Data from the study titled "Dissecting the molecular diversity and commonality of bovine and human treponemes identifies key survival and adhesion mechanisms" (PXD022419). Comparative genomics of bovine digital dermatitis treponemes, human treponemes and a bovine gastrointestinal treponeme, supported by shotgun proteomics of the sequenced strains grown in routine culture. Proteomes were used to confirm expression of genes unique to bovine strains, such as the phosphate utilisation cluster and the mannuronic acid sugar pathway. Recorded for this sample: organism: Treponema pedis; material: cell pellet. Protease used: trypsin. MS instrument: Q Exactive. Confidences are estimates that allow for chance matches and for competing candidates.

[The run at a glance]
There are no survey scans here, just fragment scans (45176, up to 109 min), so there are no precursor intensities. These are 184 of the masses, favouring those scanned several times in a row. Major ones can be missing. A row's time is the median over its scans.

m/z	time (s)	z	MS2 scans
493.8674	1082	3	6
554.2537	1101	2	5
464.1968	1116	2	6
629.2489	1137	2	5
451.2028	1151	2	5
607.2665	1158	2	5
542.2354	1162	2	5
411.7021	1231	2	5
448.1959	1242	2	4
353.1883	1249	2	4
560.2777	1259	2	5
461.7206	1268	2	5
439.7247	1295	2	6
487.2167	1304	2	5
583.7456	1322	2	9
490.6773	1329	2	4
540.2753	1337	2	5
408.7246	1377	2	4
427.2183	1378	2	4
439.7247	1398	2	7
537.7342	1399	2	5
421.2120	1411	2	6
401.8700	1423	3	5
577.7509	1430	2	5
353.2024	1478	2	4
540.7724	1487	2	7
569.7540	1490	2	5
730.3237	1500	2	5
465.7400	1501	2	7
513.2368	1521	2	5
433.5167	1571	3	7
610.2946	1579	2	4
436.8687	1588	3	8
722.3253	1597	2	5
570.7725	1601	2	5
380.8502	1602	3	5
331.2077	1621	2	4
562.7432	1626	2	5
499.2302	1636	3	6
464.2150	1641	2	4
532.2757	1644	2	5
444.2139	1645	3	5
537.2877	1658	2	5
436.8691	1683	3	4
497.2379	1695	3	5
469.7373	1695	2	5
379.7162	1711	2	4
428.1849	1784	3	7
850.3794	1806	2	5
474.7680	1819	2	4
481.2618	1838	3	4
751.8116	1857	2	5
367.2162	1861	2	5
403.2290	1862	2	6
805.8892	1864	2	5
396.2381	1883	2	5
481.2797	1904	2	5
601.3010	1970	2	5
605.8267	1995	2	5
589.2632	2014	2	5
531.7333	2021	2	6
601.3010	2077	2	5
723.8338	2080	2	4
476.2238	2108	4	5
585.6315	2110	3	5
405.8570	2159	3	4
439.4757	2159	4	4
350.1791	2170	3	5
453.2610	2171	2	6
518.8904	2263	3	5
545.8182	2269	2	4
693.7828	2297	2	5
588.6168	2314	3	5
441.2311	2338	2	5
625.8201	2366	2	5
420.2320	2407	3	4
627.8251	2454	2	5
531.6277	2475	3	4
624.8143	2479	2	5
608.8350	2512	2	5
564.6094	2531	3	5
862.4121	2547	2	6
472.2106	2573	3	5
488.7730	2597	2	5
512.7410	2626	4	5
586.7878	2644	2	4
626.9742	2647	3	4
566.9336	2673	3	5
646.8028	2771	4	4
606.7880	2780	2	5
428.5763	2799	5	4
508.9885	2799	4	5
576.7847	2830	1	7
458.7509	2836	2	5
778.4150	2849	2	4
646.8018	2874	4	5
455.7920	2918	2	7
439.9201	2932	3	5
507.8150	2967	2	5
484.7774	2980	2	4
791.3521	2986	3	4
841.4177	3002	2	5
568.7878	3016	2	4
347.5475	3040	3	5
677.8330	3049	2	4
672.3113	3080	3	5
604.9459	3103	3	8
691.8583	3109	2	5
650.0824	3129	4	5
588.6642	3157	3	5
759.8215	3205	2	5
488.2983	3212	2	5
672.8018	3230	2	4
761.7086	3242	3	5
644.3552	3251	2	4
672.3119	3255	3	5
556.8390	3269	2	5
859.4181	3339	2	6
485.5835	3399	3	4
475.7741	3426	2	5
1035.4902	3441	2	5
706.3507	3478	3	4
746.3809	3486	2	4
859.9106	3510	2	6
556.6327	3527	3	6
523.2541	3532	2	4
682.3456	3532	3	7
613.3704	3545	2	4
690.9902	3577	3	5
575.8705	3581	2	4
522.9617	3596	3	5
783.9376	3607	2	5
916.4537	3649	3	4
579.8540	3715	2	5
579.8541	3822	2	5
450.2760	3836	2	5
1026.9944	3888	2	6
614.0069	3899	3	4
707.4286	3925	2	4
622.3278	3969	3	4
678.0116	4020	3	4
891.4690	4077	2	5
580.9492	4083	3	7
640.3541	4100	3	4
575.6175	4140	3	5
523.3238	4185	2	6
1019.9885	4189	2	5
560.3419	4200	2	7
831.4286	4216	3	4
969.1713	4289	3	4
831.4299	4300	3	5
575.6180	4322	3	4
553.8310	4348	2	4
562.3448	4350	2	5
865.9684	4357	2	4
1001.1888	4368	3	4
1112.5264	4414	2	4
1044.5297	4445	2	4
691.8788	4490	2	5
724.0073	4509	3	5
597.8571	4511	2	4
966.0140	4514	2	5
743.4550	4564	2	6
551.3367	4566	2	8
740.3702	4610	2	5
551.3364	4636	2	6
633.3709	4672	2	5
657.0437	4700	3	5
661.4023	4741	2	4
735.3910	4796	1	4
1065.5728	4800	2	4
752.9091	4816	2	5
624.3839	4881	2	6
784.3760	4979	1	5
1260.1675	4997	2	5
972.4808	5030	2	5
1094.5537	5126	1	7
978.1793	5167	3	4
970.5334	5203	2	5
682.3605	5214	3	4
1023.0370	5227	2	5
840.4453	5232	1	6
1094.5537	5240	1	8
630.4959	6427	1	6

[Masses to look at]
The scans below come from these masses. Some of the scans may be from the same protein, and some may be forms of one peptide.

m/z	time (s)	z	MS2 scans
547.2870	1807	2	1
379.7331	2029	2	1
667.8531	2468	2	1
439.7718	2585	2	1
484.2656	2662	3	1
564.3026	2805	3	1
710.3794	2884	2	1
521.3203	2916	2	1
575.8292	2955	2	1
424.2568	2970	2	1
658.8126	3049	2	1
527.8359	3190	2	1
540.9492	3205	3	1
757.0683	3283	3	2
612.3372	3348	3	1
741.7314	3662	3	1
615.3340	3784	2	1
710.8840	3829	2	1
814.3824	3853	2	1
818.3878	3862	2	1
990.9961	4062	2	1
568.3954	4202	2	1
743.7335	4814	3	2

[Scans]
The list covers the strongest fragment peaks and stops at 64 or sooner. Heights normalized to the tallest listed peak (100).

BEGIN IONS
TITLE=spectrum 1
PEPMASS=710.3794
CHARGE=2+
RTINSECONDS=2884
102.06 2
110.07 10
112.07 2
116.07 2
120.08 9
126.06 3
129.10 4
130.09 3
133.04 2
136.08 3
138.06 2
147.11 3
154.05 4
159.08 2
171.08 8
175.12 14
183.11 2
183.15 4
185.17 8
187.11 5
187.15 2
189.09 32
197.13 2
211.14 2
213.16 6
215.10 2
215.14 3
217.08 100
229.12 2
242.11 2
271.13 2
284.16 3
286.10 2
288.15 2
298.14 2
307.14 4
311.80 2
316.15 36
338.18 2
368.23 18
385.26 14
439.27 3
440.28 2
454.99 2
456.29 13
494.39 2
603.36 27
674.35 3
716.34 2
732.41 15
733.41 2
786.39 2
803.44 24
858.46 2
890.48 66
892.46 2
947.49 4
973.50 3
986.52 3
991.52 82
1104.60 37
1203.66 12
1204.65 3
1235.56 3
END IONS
Putative peptide: SEVLTSAEFAPIR
Confidence: very strong, 99%
Source protein: Sigma factor regulatory protein (TPE_0741, S5ZKZ1, Treponema pedis)
Identified fragments:
| m/z | ion |
|---|---|
| 175.12 | y1 |
| 385.26 | y3 |
| 456.29 | y4 |
| 603.36 | y5 |
| 732.41 | y6 |
| 803.44 | y7 |
| 890.48 | y8 |
| 991.52 | y9 |
| 1104.60 | y10 |
| 217.08 | b2 |
| 316.15 | b3 |
| 368.23 | y3-NH3 |
| 439.27 | y4-NH3 |
| 973.50 | y9-H2O |
| 189.09 | a2 |
| 288.15 | a3 |
| 159.08 | internal-SA |
| 183.15 | internal-PI-CO |
| 185.17 | internal-VL-CO |
| 187.15 | internal-LT-CO |
| 197.13 | internal-LT-H2O |
| 211.14 | internal-PI |
| 213.16 | internal-VL |
| 215.14 | internal-LT |
| 229.12 | internal-EV |
| 102.06 | immonium E |
| 120.08 | immonium F |

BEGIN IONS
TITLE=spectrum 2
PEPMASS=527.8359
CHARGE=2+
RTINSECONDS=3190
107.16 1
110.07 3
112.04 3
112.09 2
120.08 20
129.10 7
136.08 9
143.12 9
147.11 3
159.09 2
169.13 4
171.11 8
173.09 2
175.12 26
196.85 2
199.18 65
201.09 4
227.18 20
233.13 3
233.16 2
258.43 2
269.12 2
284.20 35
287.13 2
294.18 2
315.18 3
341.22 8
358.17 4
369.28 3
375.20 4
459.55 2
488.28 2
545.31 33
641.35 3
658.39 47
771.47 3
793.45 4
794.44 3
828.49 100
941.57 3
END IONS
Putative peptide: LIGIIGIAER
Confidence: very strong, 99%
Source protein: Sigma factor regulatory protein (TPE_0741, S5ZKZ1, Treponema pedis)
Identified fragments:
| m/z | ion |
|---|---|
| 175.12 | y1 |
| 375.20 | y3 |
| 488.28 | y4 |
| 545.31 | y5 |
| 658.39 | y6 |
| 771.47 | y7 |
| 828.49 | y8 |
| 227.18 | b2 |
| 284.20 | b3 |
| 287.13 | y2-NH3 |
| 358.17 | y3-NH3 |
| 199.18 | a2 |
| 143.12 | internal-IG-CO |
| 171.11 | internal-IG |
| 173.09 | internal-AE-CO |
| 201.09 | internal-AE |
| 341.22 | internal-GIIG |
| 112.09 | immonium R-NH3 |

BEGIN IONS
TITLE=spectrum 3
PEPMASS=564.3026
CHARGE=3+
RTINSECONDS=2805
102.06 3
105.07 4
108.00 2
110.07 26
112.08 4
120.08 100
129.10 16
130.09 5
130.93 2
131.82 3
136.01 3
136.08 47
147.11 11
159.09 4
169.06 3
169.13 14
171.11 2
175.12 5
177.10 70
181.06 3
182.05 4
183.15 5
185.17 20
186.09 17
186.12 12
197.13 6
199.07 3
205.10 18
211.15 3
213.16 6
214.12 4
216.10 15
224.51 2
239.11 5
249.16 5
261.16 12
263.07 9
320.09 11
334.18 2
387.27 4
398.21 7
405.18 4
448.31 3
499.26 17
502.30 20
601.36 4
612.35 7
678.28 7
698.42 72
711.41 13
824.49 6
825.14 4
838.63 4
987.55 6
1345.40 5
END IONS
Putative peptide: GFANVSQYIVITHNK
Confidence: very strong, 99%
Source protein: Chromosome partition protein Smc (smc, A0AA87NPP6, Treponema medium)
Identified fragments:
| m/z | ion |
|---|---|
| 147.11 | y1 |
| 261.16 | y2 |
| 398.21 | y3 |
| 499.26 | y4 |
| 612.35 | y5 |
| 711.41 | y6 |
| 824.49 | y7 |
| 987.55 | y8 |
| 205.10 | b2 |
| 129.10 | y1-H2O |
| 130.09 | y1-NH3 |
| 177.10 | a2 |
| 185.17 | internal-IV-CO |
| 186.09 | internal-AN |
| 186.12 | internal-NV-CO |
| 213.16 | internal-IV |
| 214.12 | internal-NV |
| 216.10 | internal-SQ |
| 239.11 | internal-TH |
| 110.07 | immonium H |
| 120.08 | immonium F |
| 136.08 | immonium Y |

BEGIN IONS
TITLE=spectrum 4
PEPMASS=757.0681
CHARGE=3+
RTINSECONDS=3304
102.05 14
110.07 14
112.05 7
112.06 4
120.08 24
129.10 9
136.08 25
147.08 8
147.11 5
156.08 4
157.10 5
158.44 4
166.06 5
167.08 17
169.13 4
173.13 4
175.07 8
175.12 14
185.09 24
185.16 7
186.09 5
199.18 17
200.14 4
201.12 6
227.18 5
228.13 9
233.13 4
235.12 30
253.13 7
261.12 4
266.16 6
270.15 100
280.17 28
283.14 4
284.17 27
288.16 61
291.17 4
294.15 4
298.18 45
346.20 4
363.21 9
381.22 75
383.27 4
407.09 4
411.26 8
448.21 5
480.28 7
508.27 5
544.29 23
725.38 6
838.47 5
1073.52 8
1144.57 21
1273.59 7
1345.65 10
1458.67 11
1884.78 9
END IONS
Putative peptide: SSIIPSLLNAEASSANAVYPHK
Confidence: strong, 90%
Source protein: Phenylalanine--tRNA ligase beta subunit (pheT, S6A2U5, Treponema pedis)
Identified fragments:
| m/z | ion |
|---|---|
| 147.11 | y1 |
| 284.17 | y2 |
| 381.22 | y3 |
| 544.29 | y4 |
| 1073.52 | y10 |
| 1144.57 | y11 |
| 1273.59 | y12 |
| 1458.67 | y14 |
| 175.07 | b2 |
| 288.16 | b3 |
| 129.10 | y1-H2O |
| 266.16 | y2-H2O |
| 363.21 | y3-H2O |
| 270.15 | b3-H2O |
| 480.28 | b5-H2O |
| 147.08 | a2 |
| 157.10 | internal-PS-CO |
| 167.08 | internal-PS-H2O |
| 173.13 | internal-SI-CO |
| 185.09 | internal-PS |
| 186.09 | internal-NA |
| 199.18 | internal-II-CO |
| 200.14 | internal-LN-CO |
| 201.12 | internal-SI |
| 227.18 | internal-II |
| 228.13 | internal-LN |
| 235.12 | internal-PH |
| 261.12 | internal-YP |
| 280.17 | internal-IPS-H2O |
| 298.18 | internal-IPS |
| 411.26 | internal-SIIP |
| 102.05 | immonium E |
| 110.07 | immonium H |
| 136.08 | immonium Y |

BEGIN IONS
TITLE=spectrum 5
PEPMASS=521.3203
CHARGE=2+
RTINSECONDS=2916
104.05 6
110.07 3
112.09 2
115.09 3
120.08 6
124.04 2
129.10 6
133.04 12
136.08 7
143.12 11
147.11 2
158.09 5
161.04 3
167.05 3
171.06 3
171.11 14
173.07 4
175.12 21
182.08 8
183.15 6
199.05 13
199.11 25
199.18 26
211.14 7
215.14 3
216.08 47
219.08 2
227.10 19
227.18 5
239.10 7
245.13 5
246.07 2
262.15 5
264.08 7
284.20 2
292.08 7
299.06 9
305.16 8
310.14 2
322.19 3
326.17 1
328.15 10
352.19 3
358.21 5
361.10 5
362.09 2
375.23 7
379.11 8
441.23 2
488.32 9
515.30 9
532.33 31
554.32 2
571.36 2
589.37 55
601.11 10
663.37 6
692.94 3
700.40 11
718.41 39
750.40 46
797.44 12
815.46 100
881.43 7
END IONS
Putative peptide: LLPETLLSR
Confidence: very strong, 99%
Source protein: Phenylalanine--tRNA ligase beta subunit (pheT, S6A2U5, Treponema pedis)
Identified fragments:
| m/z | ion |
|---|---|
| 175.12 | y1 |
| 262.15 | y2 |
| 375.23 | y3 |
| 488.32 | y4 |
| 589.37 | y5 |
| 718.41 | y6 |
| 815.46 | y7 |
| 227.18 | b2 |
| 554.32 | b5 |
| 158.09 | y1-NH3 |
| 245.13 | y2-NH3 |
| 358.21 | y3-NH3 |
| 571.36 | y5-H2O |
| 700.40 | y6-H2O |
| 199.18 | a2 |
| 183.15 | internal-LP-CO |
| 199.11 | internal-PE-CO |
| 211.14 | internal-LP |
| 215.14 | internal-TL |
| 227.10 | internal-PE |
| 310.14 | internal-PET-H2O |
| 328.15 | internal-PET |
| 112.09 | immonium R-NH3 |
Another precursor seems to contribute: C[+57.0215]MSMPLFR [z=2] - b2 292.08, y2 322.19, b3 379.11, y4 532.33, y5 663.37, y6 750.40

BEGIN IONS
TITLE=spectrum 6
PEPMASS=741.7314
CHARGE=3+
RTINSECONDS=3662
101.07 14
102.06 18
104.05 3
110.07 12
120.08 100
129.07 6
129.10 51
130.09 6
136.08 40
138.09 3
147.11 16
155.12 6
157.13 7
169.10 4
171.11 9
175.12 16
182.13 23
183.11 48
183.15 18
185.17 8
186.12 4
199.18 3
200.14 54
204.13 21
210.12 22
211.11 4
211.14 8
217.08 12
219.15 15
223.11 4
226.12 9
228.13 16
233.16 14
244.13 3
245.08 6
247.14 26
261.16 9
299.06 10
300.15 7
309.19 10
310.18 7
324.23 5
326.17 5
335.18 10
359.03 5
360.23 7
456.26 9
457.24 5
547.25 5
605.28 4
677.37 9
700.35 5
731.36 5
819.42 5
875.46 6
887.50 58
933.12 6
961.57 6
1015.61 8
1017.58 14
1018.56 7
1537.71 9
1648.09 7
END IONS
Putative peptide: QVVFLVDEYDKPLLQTMGK
Confidence: strong, 90%
Source protein: ATPase AAA (TPE_0945, S6A3C6, Treponema pedis)
Identified fragments:
| m/z | ion |
|---|---|
| 147.11 | y1 |
| 204.13 | y2 |
| 335.18 | y3 |
| 677.37 | y6 |
| 887.50 | y8 |
| 1015.61 | y9 |
| 875.46 | y15²⁺ |
| 228.13 | b2 |
| 129.10 | y1-H2O |
| 130.09 | y1-NH3 |
| 186.12 | y2-H2O |
| 547.25 | y5-NH3 |
| 210.12 | b2-H2O |
| 211.11 | b2-NH3 |
| 309.19 | b3-H2O |
| 310.18 | b3-NH3 |
| 456.26 | b4-H2O |
| 101.07 | a1 |
| 200.14 | a2 |
| 183.15 | internal-PL-CO |
| 211.14 | internal-PL |
| 217.08 | internal-DE-CO |
| 219.15 | internal-VF-CO |
| 233.16 | internal-FL-CO |
| 244.13 | internal-DK |
| 245.08 | internal-DE |
| 247.14 | internal-VF |
| 261.16 | internal-FL |
| 324.23 | internal-PLL |
| 360.23 | internal-VFL |
| 102.06 | immonium E |
| 104.05 | immonium M |
| 120.08 | immonium F |
| 136.08 | immonium Y |

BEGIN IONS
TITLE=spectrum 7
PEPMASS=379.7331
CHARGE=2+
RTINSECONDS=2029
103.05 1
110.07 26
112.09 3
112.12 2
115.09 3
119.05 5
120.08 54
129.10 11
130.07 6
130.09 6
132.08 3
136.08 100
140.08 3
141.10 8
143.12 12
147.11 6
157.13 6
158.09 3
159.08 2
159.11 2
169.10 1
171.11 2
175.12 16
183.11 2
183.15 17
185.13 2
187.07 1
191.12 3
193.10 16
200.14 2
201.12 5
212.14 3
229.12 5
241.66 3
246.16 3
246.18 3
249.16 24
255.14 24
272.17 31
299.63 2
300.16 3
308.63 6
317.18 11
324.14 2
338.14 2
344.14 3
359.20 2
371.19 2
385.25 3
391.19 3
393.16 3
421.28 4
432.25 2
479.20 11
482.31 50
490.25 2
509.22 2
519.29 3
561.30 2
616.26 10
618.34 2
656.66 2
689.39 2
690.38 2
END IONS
Putative peptide: unassigned

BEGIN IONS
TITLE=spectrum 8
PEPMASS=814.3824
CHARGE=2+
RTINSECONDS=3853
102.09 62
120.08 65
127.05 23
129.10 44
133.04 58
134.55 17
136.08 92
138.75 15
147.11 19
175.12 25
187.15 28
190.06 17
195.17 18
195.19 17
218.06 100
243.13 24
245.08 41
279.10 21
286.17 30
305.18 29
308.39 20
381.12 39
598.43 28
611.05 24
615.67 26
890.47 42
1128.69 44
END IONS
Putative peptide: C[+57.0215]GYDELEEILTSAK
Confidence: strong, 90%
Source protein: Phenylalanine--tRNA ligase beta subunit (pheT, S6A2U5, Treponema pedis)
Identified fragments:
| m/z | ion |
|---|---|
| 147.11 | y1 |
| 305.18 | y3 |
| 890.47 | y8 |
| 218.06 | b2 |
| 381.12 | b3 |
| 129.10 | y1-H2O |
| 133.04 | a1 |
| 190.06 | a2 |
| 243.13 | internal-EL |
| 245.08 | internal-DE |
| 279.10 | internal-YD |
| 136.08 | immonium Y |

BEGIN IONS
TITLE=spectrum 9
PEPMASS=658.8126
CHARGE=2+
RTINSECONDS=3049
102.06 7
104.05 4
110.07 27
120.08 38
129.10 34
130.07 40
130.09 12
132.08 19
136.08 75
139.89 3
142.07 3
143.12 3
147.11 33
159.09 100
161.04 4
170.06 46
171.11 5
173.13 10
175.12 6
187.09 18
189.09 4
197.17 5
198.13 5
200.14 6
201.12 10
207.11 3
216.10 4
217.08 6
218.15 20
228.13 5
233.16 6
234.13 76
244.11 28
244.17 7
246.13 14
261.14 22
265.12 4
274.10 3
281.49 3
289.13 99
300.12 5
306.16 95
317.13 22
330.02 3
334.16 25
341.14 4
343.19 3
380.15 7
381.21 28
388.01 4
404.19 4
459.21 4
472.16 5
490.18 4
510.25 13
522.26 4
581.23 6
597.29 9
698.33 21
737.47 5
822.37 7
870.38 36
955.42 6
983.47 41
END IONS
Putative peptide: WFLGDTSEYAK
Confidence: very strong, 99%
Source protein: Sigma factor regulatory protein (TPE_0741, S5ZKZ1, Treponema pedis)
Identified fragments:
| m/z | ion |
|---|---|
| 147.11 | y1 |
| 218.15 | y2 |
| 381.21 | y3 |
| 510.25 | y4 |
| 597.29 | y5 |
| 698.33 | y6 |
| 870.38 | y8 |
| 983.47 | y9 |
| 334.16 | b2 |
| 129.10 | y1-H2O |
| 130.09 | y1-NH3 |
| 200.14 | y2-H2O |
| 201.12 | y2-NH3 |
| 306.16 | a2 |
| 143.12 | internal-LG-CO |
| 171.11 | internal-LG |
| 189.09 | internal-TS |
| 217.08 | internal-DT |
| 274.10 | internal-GDT |
| 380.15 | internal-SEY |
| 102.06 | immonium E |
| 120.08 | immonium F |
| 136.08 | immonium Y |
| 159.09 | immonium W |

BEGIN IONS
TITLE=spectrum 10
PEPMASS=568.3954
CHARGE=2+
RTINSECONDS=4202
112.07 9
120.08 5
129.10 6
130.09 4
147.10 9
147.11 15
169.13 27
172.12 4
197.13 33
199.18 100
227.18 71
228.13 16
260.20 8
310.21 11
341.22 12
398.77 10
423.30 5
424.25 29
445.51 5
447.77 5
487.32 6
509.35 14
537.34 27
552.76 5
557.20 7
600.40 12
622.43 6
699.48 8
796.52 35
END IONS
Putative peptide: ILLPVINLLK
Confidence: very strong, 99%
Source protein: Uncharacterized protein (TPE_0233, S5ZMR9, Treponema pedis)
Identified fragments:
| m/z | ion |
|---|---|
| 147.11 | y1 |
| 260.20 | y2 |
| 487.32 | y4 |
| 600.40 | y5 |
| 699.48 | y6 |
| 796.52 | y7 |
| 398.77 | y7²⁺ |
| 227.18 | b2 |
| 129.10 | y1-H2O |
| 130.09 | y1-NH3 |
| 199.18 | a2 |
| 169.13 | internal-PV-CO |
| 197.13 | internal-PV |
| 228.13 | internal-IN |
| 310.21 | internal-LPV |
| 341.22 | internal-INL |
| 424.25 | internal-PVIN |
| 537.34 | internal-PVINL |

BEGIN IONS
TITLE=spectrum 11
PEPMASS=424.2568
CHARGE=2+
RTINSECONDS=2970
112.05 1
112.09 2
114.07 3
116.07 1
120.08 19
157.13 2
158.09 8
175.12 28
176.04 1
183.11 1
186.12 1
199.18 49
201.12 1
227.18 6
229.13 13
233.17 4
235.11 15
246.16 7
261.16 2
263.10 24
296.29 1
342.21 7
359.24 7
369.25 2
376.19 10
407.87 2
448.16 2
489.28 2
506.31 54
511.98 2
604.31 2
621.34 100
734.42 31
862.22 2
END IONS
Putative peptide: LLDFIAR
Confidence: very strong, 98%
Source protein: Sigma factor regulatory protein (TPE_0741, S5ZKZ1, Treponema pedis)
Identified fragments:
| m/z | ion |
|---|---|
| 175.12 | y1 |
| 246.16 | y2 |
| 359.24 | y3 |
| 506.31 | y4 |
| 621.34 | y5 |
| 734.42 | y6 |
| 227.18 | b2 |
| 158.09 | y1-NH3 |
| 229.13 | y2-NH3 |
| 342.21 | y3-NH3 |
| 489.28 | y4-NH3 |
| 604.31 | y5-NH3 |
| 199.18 | a2 |
| 233.17 | internal-FI-CO |
| 235.11 | internal-DF-CO |
| 261.16 | internal-FI |
| 263.10 | internal-DF |
| 376.19 | internal-LDF |
| 112.09 | immonium R-NH3 |
| 120.08 | immonium F |

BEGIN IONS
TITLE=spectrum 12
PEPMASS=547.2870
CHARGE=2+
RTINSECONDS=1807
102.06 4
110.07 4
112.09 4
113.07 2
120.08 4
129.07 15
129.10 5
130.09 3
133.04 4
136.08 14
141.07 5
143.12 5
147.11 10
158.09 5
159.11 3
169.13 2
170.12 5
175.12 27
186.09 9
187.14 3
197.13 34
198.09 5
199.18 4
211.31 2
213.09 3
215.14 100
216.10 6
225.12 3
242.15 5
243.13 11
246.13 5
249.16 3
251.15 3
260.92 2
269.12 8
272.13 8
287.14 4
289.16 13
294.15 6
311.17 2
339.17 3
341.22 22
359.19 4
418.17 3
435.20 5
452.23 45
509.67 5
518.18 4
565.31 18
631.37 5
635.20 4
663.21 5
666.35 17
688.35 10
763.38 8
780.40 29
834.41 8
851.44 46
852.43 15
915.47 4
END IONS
Putative peptide: EIANTIYNR
Confidence: very strong, 99%
Source protein: Sigma factor regulatory protein (TPE_0741, S5ZKZ1, Treponema pedis)
Identified fragments:
| m/z | ion |
|---|---|
| 175.12 | y1 |
| 289.16 | y2 |
| 452.23 | y3 |
| 565.31 | y4 |
| 666.35 | y5 |
| 780.40 | y6 |
| 851.44 | y7 |
| 243.13 | b2 |
| 158.09 | y1-NH3 |
| 272.13 | y2-NH3 |
| 435.20 | y3-NH3 |
| 763.38 | y6-NH3 |
| 834.41 | y7-NH3 |
| 225.12 | b2-H2O |
| 102.06 | a1 |
| 215.14 | a2 |
| 186.09 | internal-AN |
| 198.09 | internal-NT-H2O |
| 216.10 | internal-NT |
| 269.12 | internal-ANT-H2O |
| 287.14 | internal-ANT |
| 112.09 | immonium R-NH3 |
| 136.08 | immonium Y |

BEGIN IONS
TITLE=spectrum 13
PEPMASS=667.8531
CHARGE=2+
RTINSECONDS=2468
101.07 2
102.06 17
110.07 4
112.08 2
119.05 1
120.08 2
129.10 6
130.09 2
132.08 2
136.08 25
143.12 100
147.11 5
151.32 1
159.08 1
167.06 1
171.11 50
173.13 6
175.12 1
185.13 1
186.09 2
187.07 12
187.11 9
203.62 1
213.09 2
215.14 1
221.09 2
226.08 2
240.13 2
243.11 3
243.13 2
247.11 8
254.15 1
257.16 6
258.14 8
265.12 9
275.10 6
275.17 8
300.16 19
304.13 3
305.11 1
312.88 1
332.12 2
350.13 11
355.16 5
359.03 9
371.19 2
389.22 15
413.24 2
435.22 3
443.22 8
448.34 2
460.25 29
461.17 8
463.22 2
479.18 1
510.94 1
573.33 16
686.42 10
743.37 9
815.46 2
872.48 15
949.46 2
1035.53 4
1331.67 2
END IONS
Putative peptide: GIEYGEIIANQK
Confidence: very strong, 99%
Source protein: Phenylalanine--tRNA ligase beta subunit (pheT, S6A2U5, Treponema pedis)
Identified fragments:
| m/z | ion |
|---|---|
| 147.11 | y1 |
| 275.17 | y2 |
| 389.22 | y3 |
| 460.25 | y4 |
| 573.33 | y5 |
| 686.42 | y6 |
| 815.46 | y7 |
| 872.48 | y8 |
| 171.11 | b2 |
| 300.16 | b3 |
| 463.22 | b4 |
| 129.10 | y1-H2O |
| 130.09 | y1-NH3 |
| 257.16 | y2-H2O |
| 258.14 | y2-NH3 |
| 443.22 | y4-NH3 |
| 143.12 | a2 |
| 435.22 | a4 |
| 159.08 | internal-GE-CO |
| 185.13 | internal-IA |
| 186.09 | internal-AN |
| 187.07 | internal-GE |
| 215.14 | internal-IE-CO |
| 221.09 | internal-YG |
| 243.11 | internal-NQ |
| 243.13 | internal-IE |
| 332.12 | internal-EYG-H2O |
| 350.13 | internal-EYG |
| 413.24 | internal-GEII |
| 479.18 | internal-EYGE |
| 101.07 | immonium Q |
| 102.06 | immonium E |
| 136.08 | immonium Y |

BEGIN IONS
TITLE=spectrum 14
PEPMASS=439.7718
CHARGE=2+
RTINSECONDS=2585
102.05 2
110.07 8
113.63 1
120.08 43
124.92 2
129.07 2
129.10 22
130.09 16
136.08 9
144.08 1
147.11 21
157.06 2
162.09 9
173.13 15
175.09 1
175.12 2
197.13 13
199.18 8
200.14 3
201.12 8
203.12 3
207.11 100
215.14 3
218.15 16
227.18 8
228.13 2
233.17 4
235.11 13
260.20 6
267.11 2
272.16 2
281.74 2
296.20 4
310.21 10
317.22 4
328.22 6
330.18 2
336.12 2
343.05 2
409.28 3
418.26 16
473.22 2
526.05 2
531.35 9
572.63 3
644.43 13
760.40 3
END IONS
Putative peptide: SFLITVAK
Confidence: very strong, 99%
Source protein: diguanylate cyclase (TPE_0510, S6A2V8, Treponema pedis)
Identified fragments:
| m/z | ion |
|---|---|
| 147.11 | y1 |
| 218.15 | y2 |
| 317.22 | y3 |
| 418.26 | y4 |
| 531.35 | y5 |
| 644.43 | y6 |
| 235.11 | b2 |
| 129.10 | y1-H2O |
| 130.09 | y1-NH3 |
| 200.14 | y2-H2O |
| 201.12 | y2-NH3 |
| 330.18 | b3-H2O |
| 207.11 | a2 |
| 197.13 | internal-IT-H2O |
| 199.18 | internal-LI-CO |
| 215.14 | internal-IT |
| 227.18 | internal-LI |
| 272.16 | internal-TVA |
| 310.21 | internal-LIT-H2O |
| 328.22 | internal-LIT |
| 120.08 | immonium F |

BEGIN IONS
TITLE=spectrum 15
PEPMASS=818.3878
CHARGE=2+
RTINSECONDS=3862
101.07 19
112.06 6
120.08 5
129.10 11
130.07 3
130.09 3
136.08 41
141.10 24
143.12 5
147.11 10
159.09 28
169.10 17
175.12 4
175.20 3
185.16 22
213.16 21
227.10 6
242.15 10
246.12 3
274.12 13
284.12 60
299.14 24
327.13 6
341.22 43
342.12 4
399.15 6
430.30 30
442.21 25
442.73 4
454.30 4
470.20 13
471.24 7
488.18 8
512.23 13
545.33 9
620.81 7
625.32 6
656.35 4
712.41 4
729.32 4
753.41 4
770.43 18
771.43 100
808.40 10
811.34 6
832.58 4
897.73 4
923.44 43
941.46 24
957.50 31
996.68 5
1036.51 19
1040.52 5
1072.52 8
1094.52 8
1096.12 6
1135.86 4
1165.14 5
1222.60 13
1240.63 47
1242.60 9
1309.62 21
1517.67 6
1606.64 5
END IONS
Putative peptide: YYSWIDC[+57.0215]NLVFR
Confidence: very strong, 99%
Source protein: Uncharacterized protein (TPE_0233, S5ZMR9, Treponema pedis)
Identified fragments:
| m/z | ion |
|---|---|
| 175.12 | y1 |
| 808.40 | y6 |
| 923.44 | y7 |
| 1036.51 | y8 |
| 1222.60 | y9 |
| 1309.62 | y10 |
| 327.13 | b2 |
| 299.14 | a2 |
| 120.08 | immonium F |
| 136.08 | immonium Y |
| 159.09 | immonium W |

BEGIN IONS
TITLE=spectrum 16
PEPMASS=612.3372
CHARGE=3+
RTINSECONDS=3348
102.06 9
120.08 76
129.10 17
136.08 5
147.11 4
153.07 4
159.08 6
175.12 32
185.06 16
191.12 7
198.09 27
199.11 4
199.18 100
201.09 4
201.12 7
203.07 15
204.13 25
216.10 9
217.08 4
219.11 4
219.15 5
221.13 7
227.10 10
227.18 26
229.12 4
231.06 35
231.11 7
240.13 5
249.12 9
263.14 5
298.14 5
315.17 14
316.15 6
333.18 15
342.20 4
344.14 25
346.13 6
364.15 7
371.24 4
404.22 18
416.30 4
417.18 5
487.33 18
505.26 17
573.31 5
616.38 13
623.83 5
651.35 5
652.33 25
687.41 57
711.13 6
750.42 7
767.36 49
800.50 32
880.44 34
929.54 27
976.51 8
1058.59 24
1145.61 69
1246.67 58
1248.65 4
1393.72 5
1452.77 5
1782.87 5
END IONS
Putative peptide: LLGSAFTSEEIAEALKR
Confidence: very strong, 99%
Source protein: Phenylalanine--tRNA ligase beta subunit (pheT, S6A2U5, Treponema pedis)
Identified fragments:
| m/z | ion |
|---|---|
| 175.12 | y1 |
| 416.30 | y3 |
| 487.33 | y4 |
| 616.38 | y5 |
| 687.41 | y6 |
| 800.50 | y7 |
| 929.54 | y8 |
| 1058.59 | y9 |
| 1145.61 | y10 |
| 573.31 | y10²⁺ |
| 1246.67 | y11 |
| 623.83 | y11²⁺ |
| 1393.72 | y12 |
| 227.18 | b2 |
| 199.18 | a2 |
| 159.08 | internal-SA |
| 191.12 | internal-AF-CO |
| 198.09 | internal-GSA-H2O |
| 201.09 | internal-AE |
| 216.10 | internal-GSA |
| 217.08 | internal-SE |
| 219.11 | internal-AF |
| 221.13 | internal-FT-CO |
| 231.11 | internal-FT-H2O |
| 249.12 | internal-FT |
| 102.06 | immonium E |
| 120.08 | immonium F |
Another precursor seems to contribute: DDLLDFTAEGK [z=2] - y1 147.11, y2 204.13, b2 231.06, y3 333.18, b3 344.14, y4 404.22, y5 505.26, y6 652.33, y7 767.36, y8 880.44

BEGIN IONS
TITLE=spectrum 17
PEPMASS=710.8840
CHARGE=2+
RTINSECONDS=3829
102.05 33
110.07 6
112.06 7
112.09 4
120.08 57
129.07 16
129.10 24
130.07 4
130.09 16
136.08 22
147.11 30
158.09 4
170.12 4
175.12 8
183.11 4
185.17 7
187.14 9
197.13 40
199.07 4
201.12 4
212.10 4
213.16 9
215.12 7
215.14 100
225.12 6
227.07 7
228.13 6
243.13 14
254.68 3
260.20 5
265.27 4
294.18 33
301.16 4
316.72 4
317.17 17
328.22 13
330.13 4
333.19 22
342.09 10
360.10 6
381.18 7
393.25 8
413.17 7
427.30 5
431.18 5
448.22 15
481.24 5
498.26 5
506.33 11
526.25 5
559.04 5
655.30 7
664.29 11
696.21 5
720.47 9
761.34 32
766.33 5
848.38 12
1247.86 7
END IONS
Putative peptide: EIEDDVTILVFK
Confidence: very strong, 99%
Source protein: Sigma factor regulatory protein (TPE_0741, S5ZKZ1, Treponema pedis)
Identified fragments:
| m/z | ion |
|---|---|
| 147.11 | y1 |
| 294.18 | y2 |
| 393.25 | y3 |
| 506.33 | y4 |
| 720.47 | y6 |
| 243.13 | b2 |
| 129.10 | y1-H2O |
| 130.09 | y1-NH3 |
| 225.12 | b2-H2O |
| 102.05 | a1 |
| 215.14 | a2 |
| 183.11 | internal-VT-H2O |
| 185.17 | internal-LV-CO |
| 201.12 | internal-VT |
| 213.16 | internal-LV |
| 328.22 | internal-TIL |
| 330.13 | internal-DDV |
| 342.09 | internal-EDD-H2O |
| 360.10 | internal-EDD |
| 431.18 | internal-DDVT |
| 120.08 | immonium F |
Another precursor seems to contribute: WTYEQTFLTLSPTDDTGR [z=3] - y1 175.12, y3 333.19, y4 448.22, y6 664.29, y7 761.34, y8 848.38

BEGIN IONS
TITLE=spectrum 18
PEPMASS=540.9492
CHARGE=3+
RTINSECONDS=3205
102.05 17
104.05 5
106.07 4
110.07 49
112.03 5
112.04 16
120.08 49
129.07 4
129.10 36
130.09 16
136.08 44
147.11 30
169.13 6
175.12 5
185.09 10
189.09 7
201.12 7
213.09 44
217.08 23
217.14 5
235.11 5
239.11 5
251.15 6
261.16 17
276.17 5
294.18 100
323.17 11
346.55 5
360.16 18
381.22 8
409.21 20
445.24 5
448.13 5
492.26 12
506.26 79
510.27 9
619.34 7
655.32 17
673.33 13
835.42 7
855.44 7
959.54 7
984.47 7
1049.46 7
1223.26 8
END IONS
Putative peptide: SALHTYLSEIPDFK
Confidence: very strong, 99%
Source protein: Sigma factor regulatory protein (TPE_0741, S5ZKZ1, Treponema pedis)
Identified fragments:
| m/z | ion |
|---|---|
| 147.11 | y1 |
| 294.18 | y2 |
| 506.26 | y4 |
| 619.34 | y5 |
| 835.42 | y7 |
| 409.21 | b4 |
| 510.27 | b5 |
| 673.33 | b6 |
| 129.10 | y1-H2O |
| 130.09 | y1-NH3 |
| 276.17 | y2-H2O |
| 492.26 | b5-H2O |
| 655.32 | b6-H2O |
| 855.44 | b8-H2O |
| 984.47 | b9-H2O |
| 381.22 | a4 |
| 185.09 | internal-PD-CO |
| 189.09 | internal-SE-CO |
| 201.12 | internal-LS |
| 213.09 | internal-PD |
| 217.08 | internal-SE |
| 239.11 | internal-HT |
| 251.15 | internal-LH |
| 360.16 | internal-PDF |
| 102.05 | immonium E |
| 110.07 | immonium H |
| 120.08 | immonium F |
| 136.08 | immonium Y |

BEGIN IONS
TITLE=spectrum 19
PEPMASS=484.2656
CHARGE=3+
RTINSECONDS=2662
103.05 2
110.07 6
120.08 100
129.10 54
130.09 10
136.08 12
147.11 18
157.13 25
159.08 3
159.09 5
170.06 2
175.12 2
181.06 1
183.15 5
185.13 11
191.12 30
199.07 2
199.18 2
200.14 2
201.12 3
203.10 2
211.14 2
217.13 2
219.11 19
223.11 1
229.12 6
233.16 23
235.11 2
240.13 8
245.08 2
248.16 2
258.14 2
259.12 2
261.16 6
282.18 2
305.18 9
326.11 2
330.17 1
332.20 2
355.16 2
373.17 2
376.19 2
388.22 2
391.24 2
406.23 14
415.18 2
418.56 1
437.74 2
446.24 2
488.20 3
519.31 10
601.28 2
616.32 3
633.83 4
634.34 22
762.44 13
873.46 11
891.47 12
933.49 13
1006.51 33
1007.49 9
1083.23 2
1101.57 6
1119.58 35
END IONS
Putative peptide: IAFLDEKDLTGTK
Confidence: very strong, 99%
Source protein: Phenylalanine--tRNA ligase beta subunit (pheT, S6A2U5, Treponema pedis)
Identified fragments:
| m/z | ion |
|---|---|
| 147.11 | y1 |
| 248.16 | y2 |
| 305.18 | y3 |
| 406.23 | y4 |
| 519.31 | y5 |
| 634.34 | y6 |
| 762.44 | y7 |
| 891.47 | y8 |
| 446.24 | y8²⁺ |
| 1006.51 | y9 |
| 1119.58 | y10 |
| 633.83 | y11²⁺ |
| 185.13 | b2 |
| 332.20 | b3 |
| 129.10 | y1-H2O |
| 130.09 | y1-NH3 |
| 388.22 | y4-H2O |
| 873.46 | y8-H2O |
| 1101.57 | y10-H2O |
| 157.13 | a2 |
| 159.08 | internal-TG |
| 191.12 | internal-AF-CO |
| 201.12 | internal-LD-CO |
| 219.11 | internal-AF |
| 229.12 | internal-LD |
| 233.16 | internal-FL-CO |
| 240.13 | internal-EK-H2O |
| 245.08 | internal-DE |
| 258.14 | internal-EK |
| 261.16 | internal-FL |
| 330.17 | internal-DLT |
| 355.16 | internal-DEK-H2O |
| 373.17 | internal-DEK |
| 376.19 | internal-FLD |
| 488.20 | internal-DEKD |
| 120.08 | immonium F |

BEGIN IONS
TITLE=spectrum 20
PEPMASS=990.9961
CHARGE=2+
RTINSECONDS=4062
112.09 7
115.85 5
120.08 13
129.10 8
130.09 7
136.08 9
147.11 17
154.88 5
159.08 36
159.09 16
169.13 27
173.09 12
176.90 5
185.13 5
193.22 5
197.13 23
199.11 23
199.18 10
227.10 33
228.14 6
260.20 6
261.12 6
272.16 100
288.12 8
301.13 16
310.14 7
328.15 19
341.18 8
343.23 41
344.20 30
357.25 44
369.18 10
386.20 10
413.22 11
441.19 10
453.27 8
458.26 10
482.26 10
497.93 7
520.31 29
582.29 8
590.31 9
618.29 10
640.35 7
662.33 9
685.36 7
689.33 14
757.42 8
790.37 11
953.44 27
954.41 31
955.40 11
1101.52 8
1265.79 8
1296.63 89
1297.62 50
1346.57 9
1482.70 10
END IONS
Putative peptide: SALINWPVFYTAC[+57.0215]DPVK
Confidence: very strong, 98%
Source protein: Phenylalanine--tRNA ligase beta subunit (pheT, S6A2U5, Treponema pedis)
Identified fragments:
| m/z | ion |
|---|---|
| 147.11 | y1 |
| 343.23 | y3 |
| 458.26 | y4 |
| 618.29 | y5 |
| 689.33 | y6 |
| 790.37 | y7 |
| 953.44 | y8 |
| 1296.63 | y11 |
| 1482.70 | y12 |
| 159.08 | b2 |
| 272.16 | b3 |
| 685.36 | b6 |
| 129.10 | y1-H2O |
| 130.09 | y1-NH3 |
| 482.26 | b5-NH3 |
| 169.13 | internal-PV-CO |
| 173.09 | internal-TA |
| 197.13 | internal-PV |
| 228.14 | internal-IN |
| 301.13 | internal-NW |
| 344.20 | internal-PVF |
| 120.08 | immonium F |
| 136.08 | immonium Y |
| 159.09 | immonium W |

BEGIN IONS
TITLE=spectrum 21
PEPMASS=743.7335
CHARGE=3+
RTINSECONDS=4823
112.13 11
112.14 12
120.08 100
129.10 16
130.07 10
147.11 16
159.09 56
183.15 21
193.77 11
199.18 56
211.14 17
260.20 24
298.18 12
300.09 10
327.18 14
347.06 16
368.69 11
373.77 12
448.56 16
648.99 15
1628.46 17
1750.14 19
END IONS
Putative peptide: no peptide assigned

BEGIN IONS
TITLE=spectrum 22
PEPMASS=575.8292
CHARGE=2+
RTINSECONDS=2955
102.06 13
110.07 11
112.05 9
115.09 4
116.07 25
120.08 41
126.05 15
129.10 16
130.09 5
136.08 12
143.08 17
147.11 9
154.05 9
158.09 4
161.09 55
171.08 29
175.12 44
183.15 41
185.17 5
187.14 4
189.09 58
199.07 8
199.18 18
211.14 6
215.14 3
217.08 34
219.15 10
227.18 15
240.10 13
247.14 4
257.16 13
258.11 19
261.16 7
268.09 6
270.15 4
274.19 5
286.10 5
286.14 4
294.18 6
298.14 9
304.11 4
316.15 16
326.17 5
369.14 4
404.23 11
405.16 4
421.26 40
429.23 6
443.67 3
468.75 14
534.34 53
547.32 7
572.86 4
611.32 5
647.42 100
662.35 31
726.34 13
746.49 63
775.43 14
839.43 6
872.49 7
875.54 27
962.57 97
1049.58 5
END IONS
Putative peptide: TSSEVLIFVR
Confidence: very strong, 99%
Source protein: Sigma factor regulatory protein (TPE_0741, S5ZKZ1, Treponema pedis)
Identified fragments:
| m/z | ion |
|---|---|
| 175.12 | y1 |
| 274.19 | y2 |
| 421.26 | y3 |
| 534.34 | y4 |
| 647.42 | y5 |
| 746.49 | y6 |
| 875.54 | y7 |
| 962.57 | y8 |
| 189.09 | b2 |
| 405.16 | b4 |
| 158.09 | y1-NH3 |
| 257.16 | y2-NH3 |
| 404.23 | y3-NH3 |
| 171.08 | b2-H2O |
| 258.11 | b3-H2O |
| 161.09 | a2 |
| 199.07 | internal-SE-H2O |
| 199.18 | internal-LI-CO |
| 217.08 | internal-SE |
| 219.15 | internal-FV-CO |
| 227.18 | internal-LI |
| 247.14 | internal-FV |
| 261.16 | internal-IF |
| 286.10 | internal-SSE-H2O |
| 298.14 | internal-SEV-H2O |
| 304.11 | internal-SSE |
| 316.15 | internal-SEV |
| 429.23 | internal-SEVL |
| 102.06 | immonium E |
| 120.08 | immonium F |

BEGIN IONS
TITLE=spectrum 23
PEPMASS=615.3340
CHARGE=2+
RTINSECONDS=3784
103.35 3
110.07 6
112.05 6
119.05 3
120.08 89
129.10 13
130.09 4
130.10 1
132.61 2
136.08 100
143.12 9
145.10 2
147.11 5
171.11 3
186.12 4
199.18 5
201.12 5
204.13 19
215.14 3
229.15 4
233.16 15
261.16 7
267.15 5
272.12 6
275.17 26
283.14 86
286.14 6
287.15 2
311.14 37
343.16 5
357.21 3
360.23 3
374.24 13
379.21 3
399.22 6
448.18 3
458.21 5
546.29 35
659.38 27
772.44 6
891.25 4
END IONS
Putative peptide: YFFLIGDVAGK
Confidence: very strong, 99%
Source protein: Sigma factor regulatory protein (TPE_0741, S5ZKZ1, Treponema pedis)
Identified fragments:
| m/z | ion |
|---|---|
| 147.11 | y1 |
| 204.13 | y2 |
| 275.17 | y3 |
| 374.24 | y4 |
| 546.29 | y6 |
| 659.38 | y7 |
| 311.14 | b2 |
| 458.21 | b3 |
| 129.10 | y1-H2O |
| 130.09 | y1-NH3 |
| 186.12 | y2-H2O |
| 357.21 | y4-NH3 |
| 283.14 | a2 |
| 143.12 | internal-IG-CO |
| 171.11 | internal-IG |
| 233.16 | internal-FL-CO |
| 261.16 | internal-FL |
| 272.12 | internal-GDV |
| 286.14 | internal-IGD |
| 343.16 | internal-GDVA |
| 399.22 | internal-LIGD |
| 120.08 | immonium F |
| 136.08 | immonium Y |

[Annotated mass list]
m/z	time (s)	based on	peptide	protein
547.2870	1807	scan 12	EIANTIYNR	Sigma factor regulatory protein (S5ZKZ1)
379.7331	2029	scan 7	unassigned	-
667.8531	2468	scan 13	GIEYGEIIANQK	pheT
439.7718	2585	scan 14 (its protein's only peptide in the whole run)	SFLITVAK	diguanylate cyclase (S6A2V8) (rests on one peptide)
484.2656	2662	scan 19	IAFLDEKDLTGTK	pheT
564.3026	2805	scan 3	GFANVSQYIVITHNK	smc
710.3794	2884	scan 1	SEVLTSAEFAPIR	Sigma factor regulatory protein (S5ZKZ1)
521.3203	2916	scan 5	LLPETLLSR	pheT
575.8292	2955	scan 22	TSSEVLIFVR	Sigma factor regulatory protein (S5ZKZ1)
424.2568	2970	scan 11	LLDFIAR	Sigma factor regulatory protein (S5ZKZ1)
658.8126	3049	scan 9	WFLGDTSEYAK	Sigma factor regulatory protein (S5ZKZ1)
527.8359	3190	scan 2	LIGIIGIAER	Sigma factor regulatory protein (S5ZKZ1)
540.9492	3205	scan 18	SALHTYLSEIPDFK	Sigma factor regulatory protein (S5ZKZ1)
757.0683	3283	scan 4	SSIIPSLLNAEASSANAVYPHK	pheT
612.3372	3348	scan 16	LLGSAFTSEEIAEALKR	pheT
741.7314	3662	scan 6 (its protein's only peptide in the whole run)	QVVFLVDEYDKPLLQTMGK	ATPase AAA (S6A3C6) (rests on one peptide)
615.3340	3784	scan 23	YFFLIGDVAGK	Sigma factor regulatory protein (S5ZKZ1)
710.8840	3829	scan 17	EIEDDVTILVFK	Sigma factor regulatory protein (S5ZKZ1)
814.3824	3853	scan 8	C[+57.0215]GYDELEEILTSAK	pheT
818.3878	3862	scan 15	YYSWIDC[+57.0215]NLVFR	Uncharacterized protein (S5ZMR9)
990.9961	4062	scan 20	SALINWPVFYTAC[+57.0215]DPVK	pheT
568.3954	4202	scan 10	ILLPVINLLK	Uncharacterized protein (S5ZMR9)
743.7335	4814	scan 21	unassigned	-

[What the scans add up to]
- Scans 1, 2, 9, 11, 12, 17, 18, 22 and 23: 9 peptides of Sigma factor regulatory protein (TPE_0741, S5ZKZ1, Treponema pedis). These scans cover residues 291-301, 381-393, 403-412, 417-426, 519-529, 542-555 and 679-706 of its 708 residues.
- Scans 4, 5, 8, 13, 16, 19 and 20: 7 peptides of Phenylalanine--tRNA ligase beta subunit (pheT, S6A2U5, Treponema pedis). These scans cover residues 19-32, 159-175, 199-210, 311-327, 386-394, 446-467 and 474-486 of its 580 residues.
- Scans 10 and 15: 2 peptides of Uncharacterized protein (TPE_0233, S5ZMR9, Treponema pedis). These scans cover residues 23-34 and 69-78 of its 208 residues.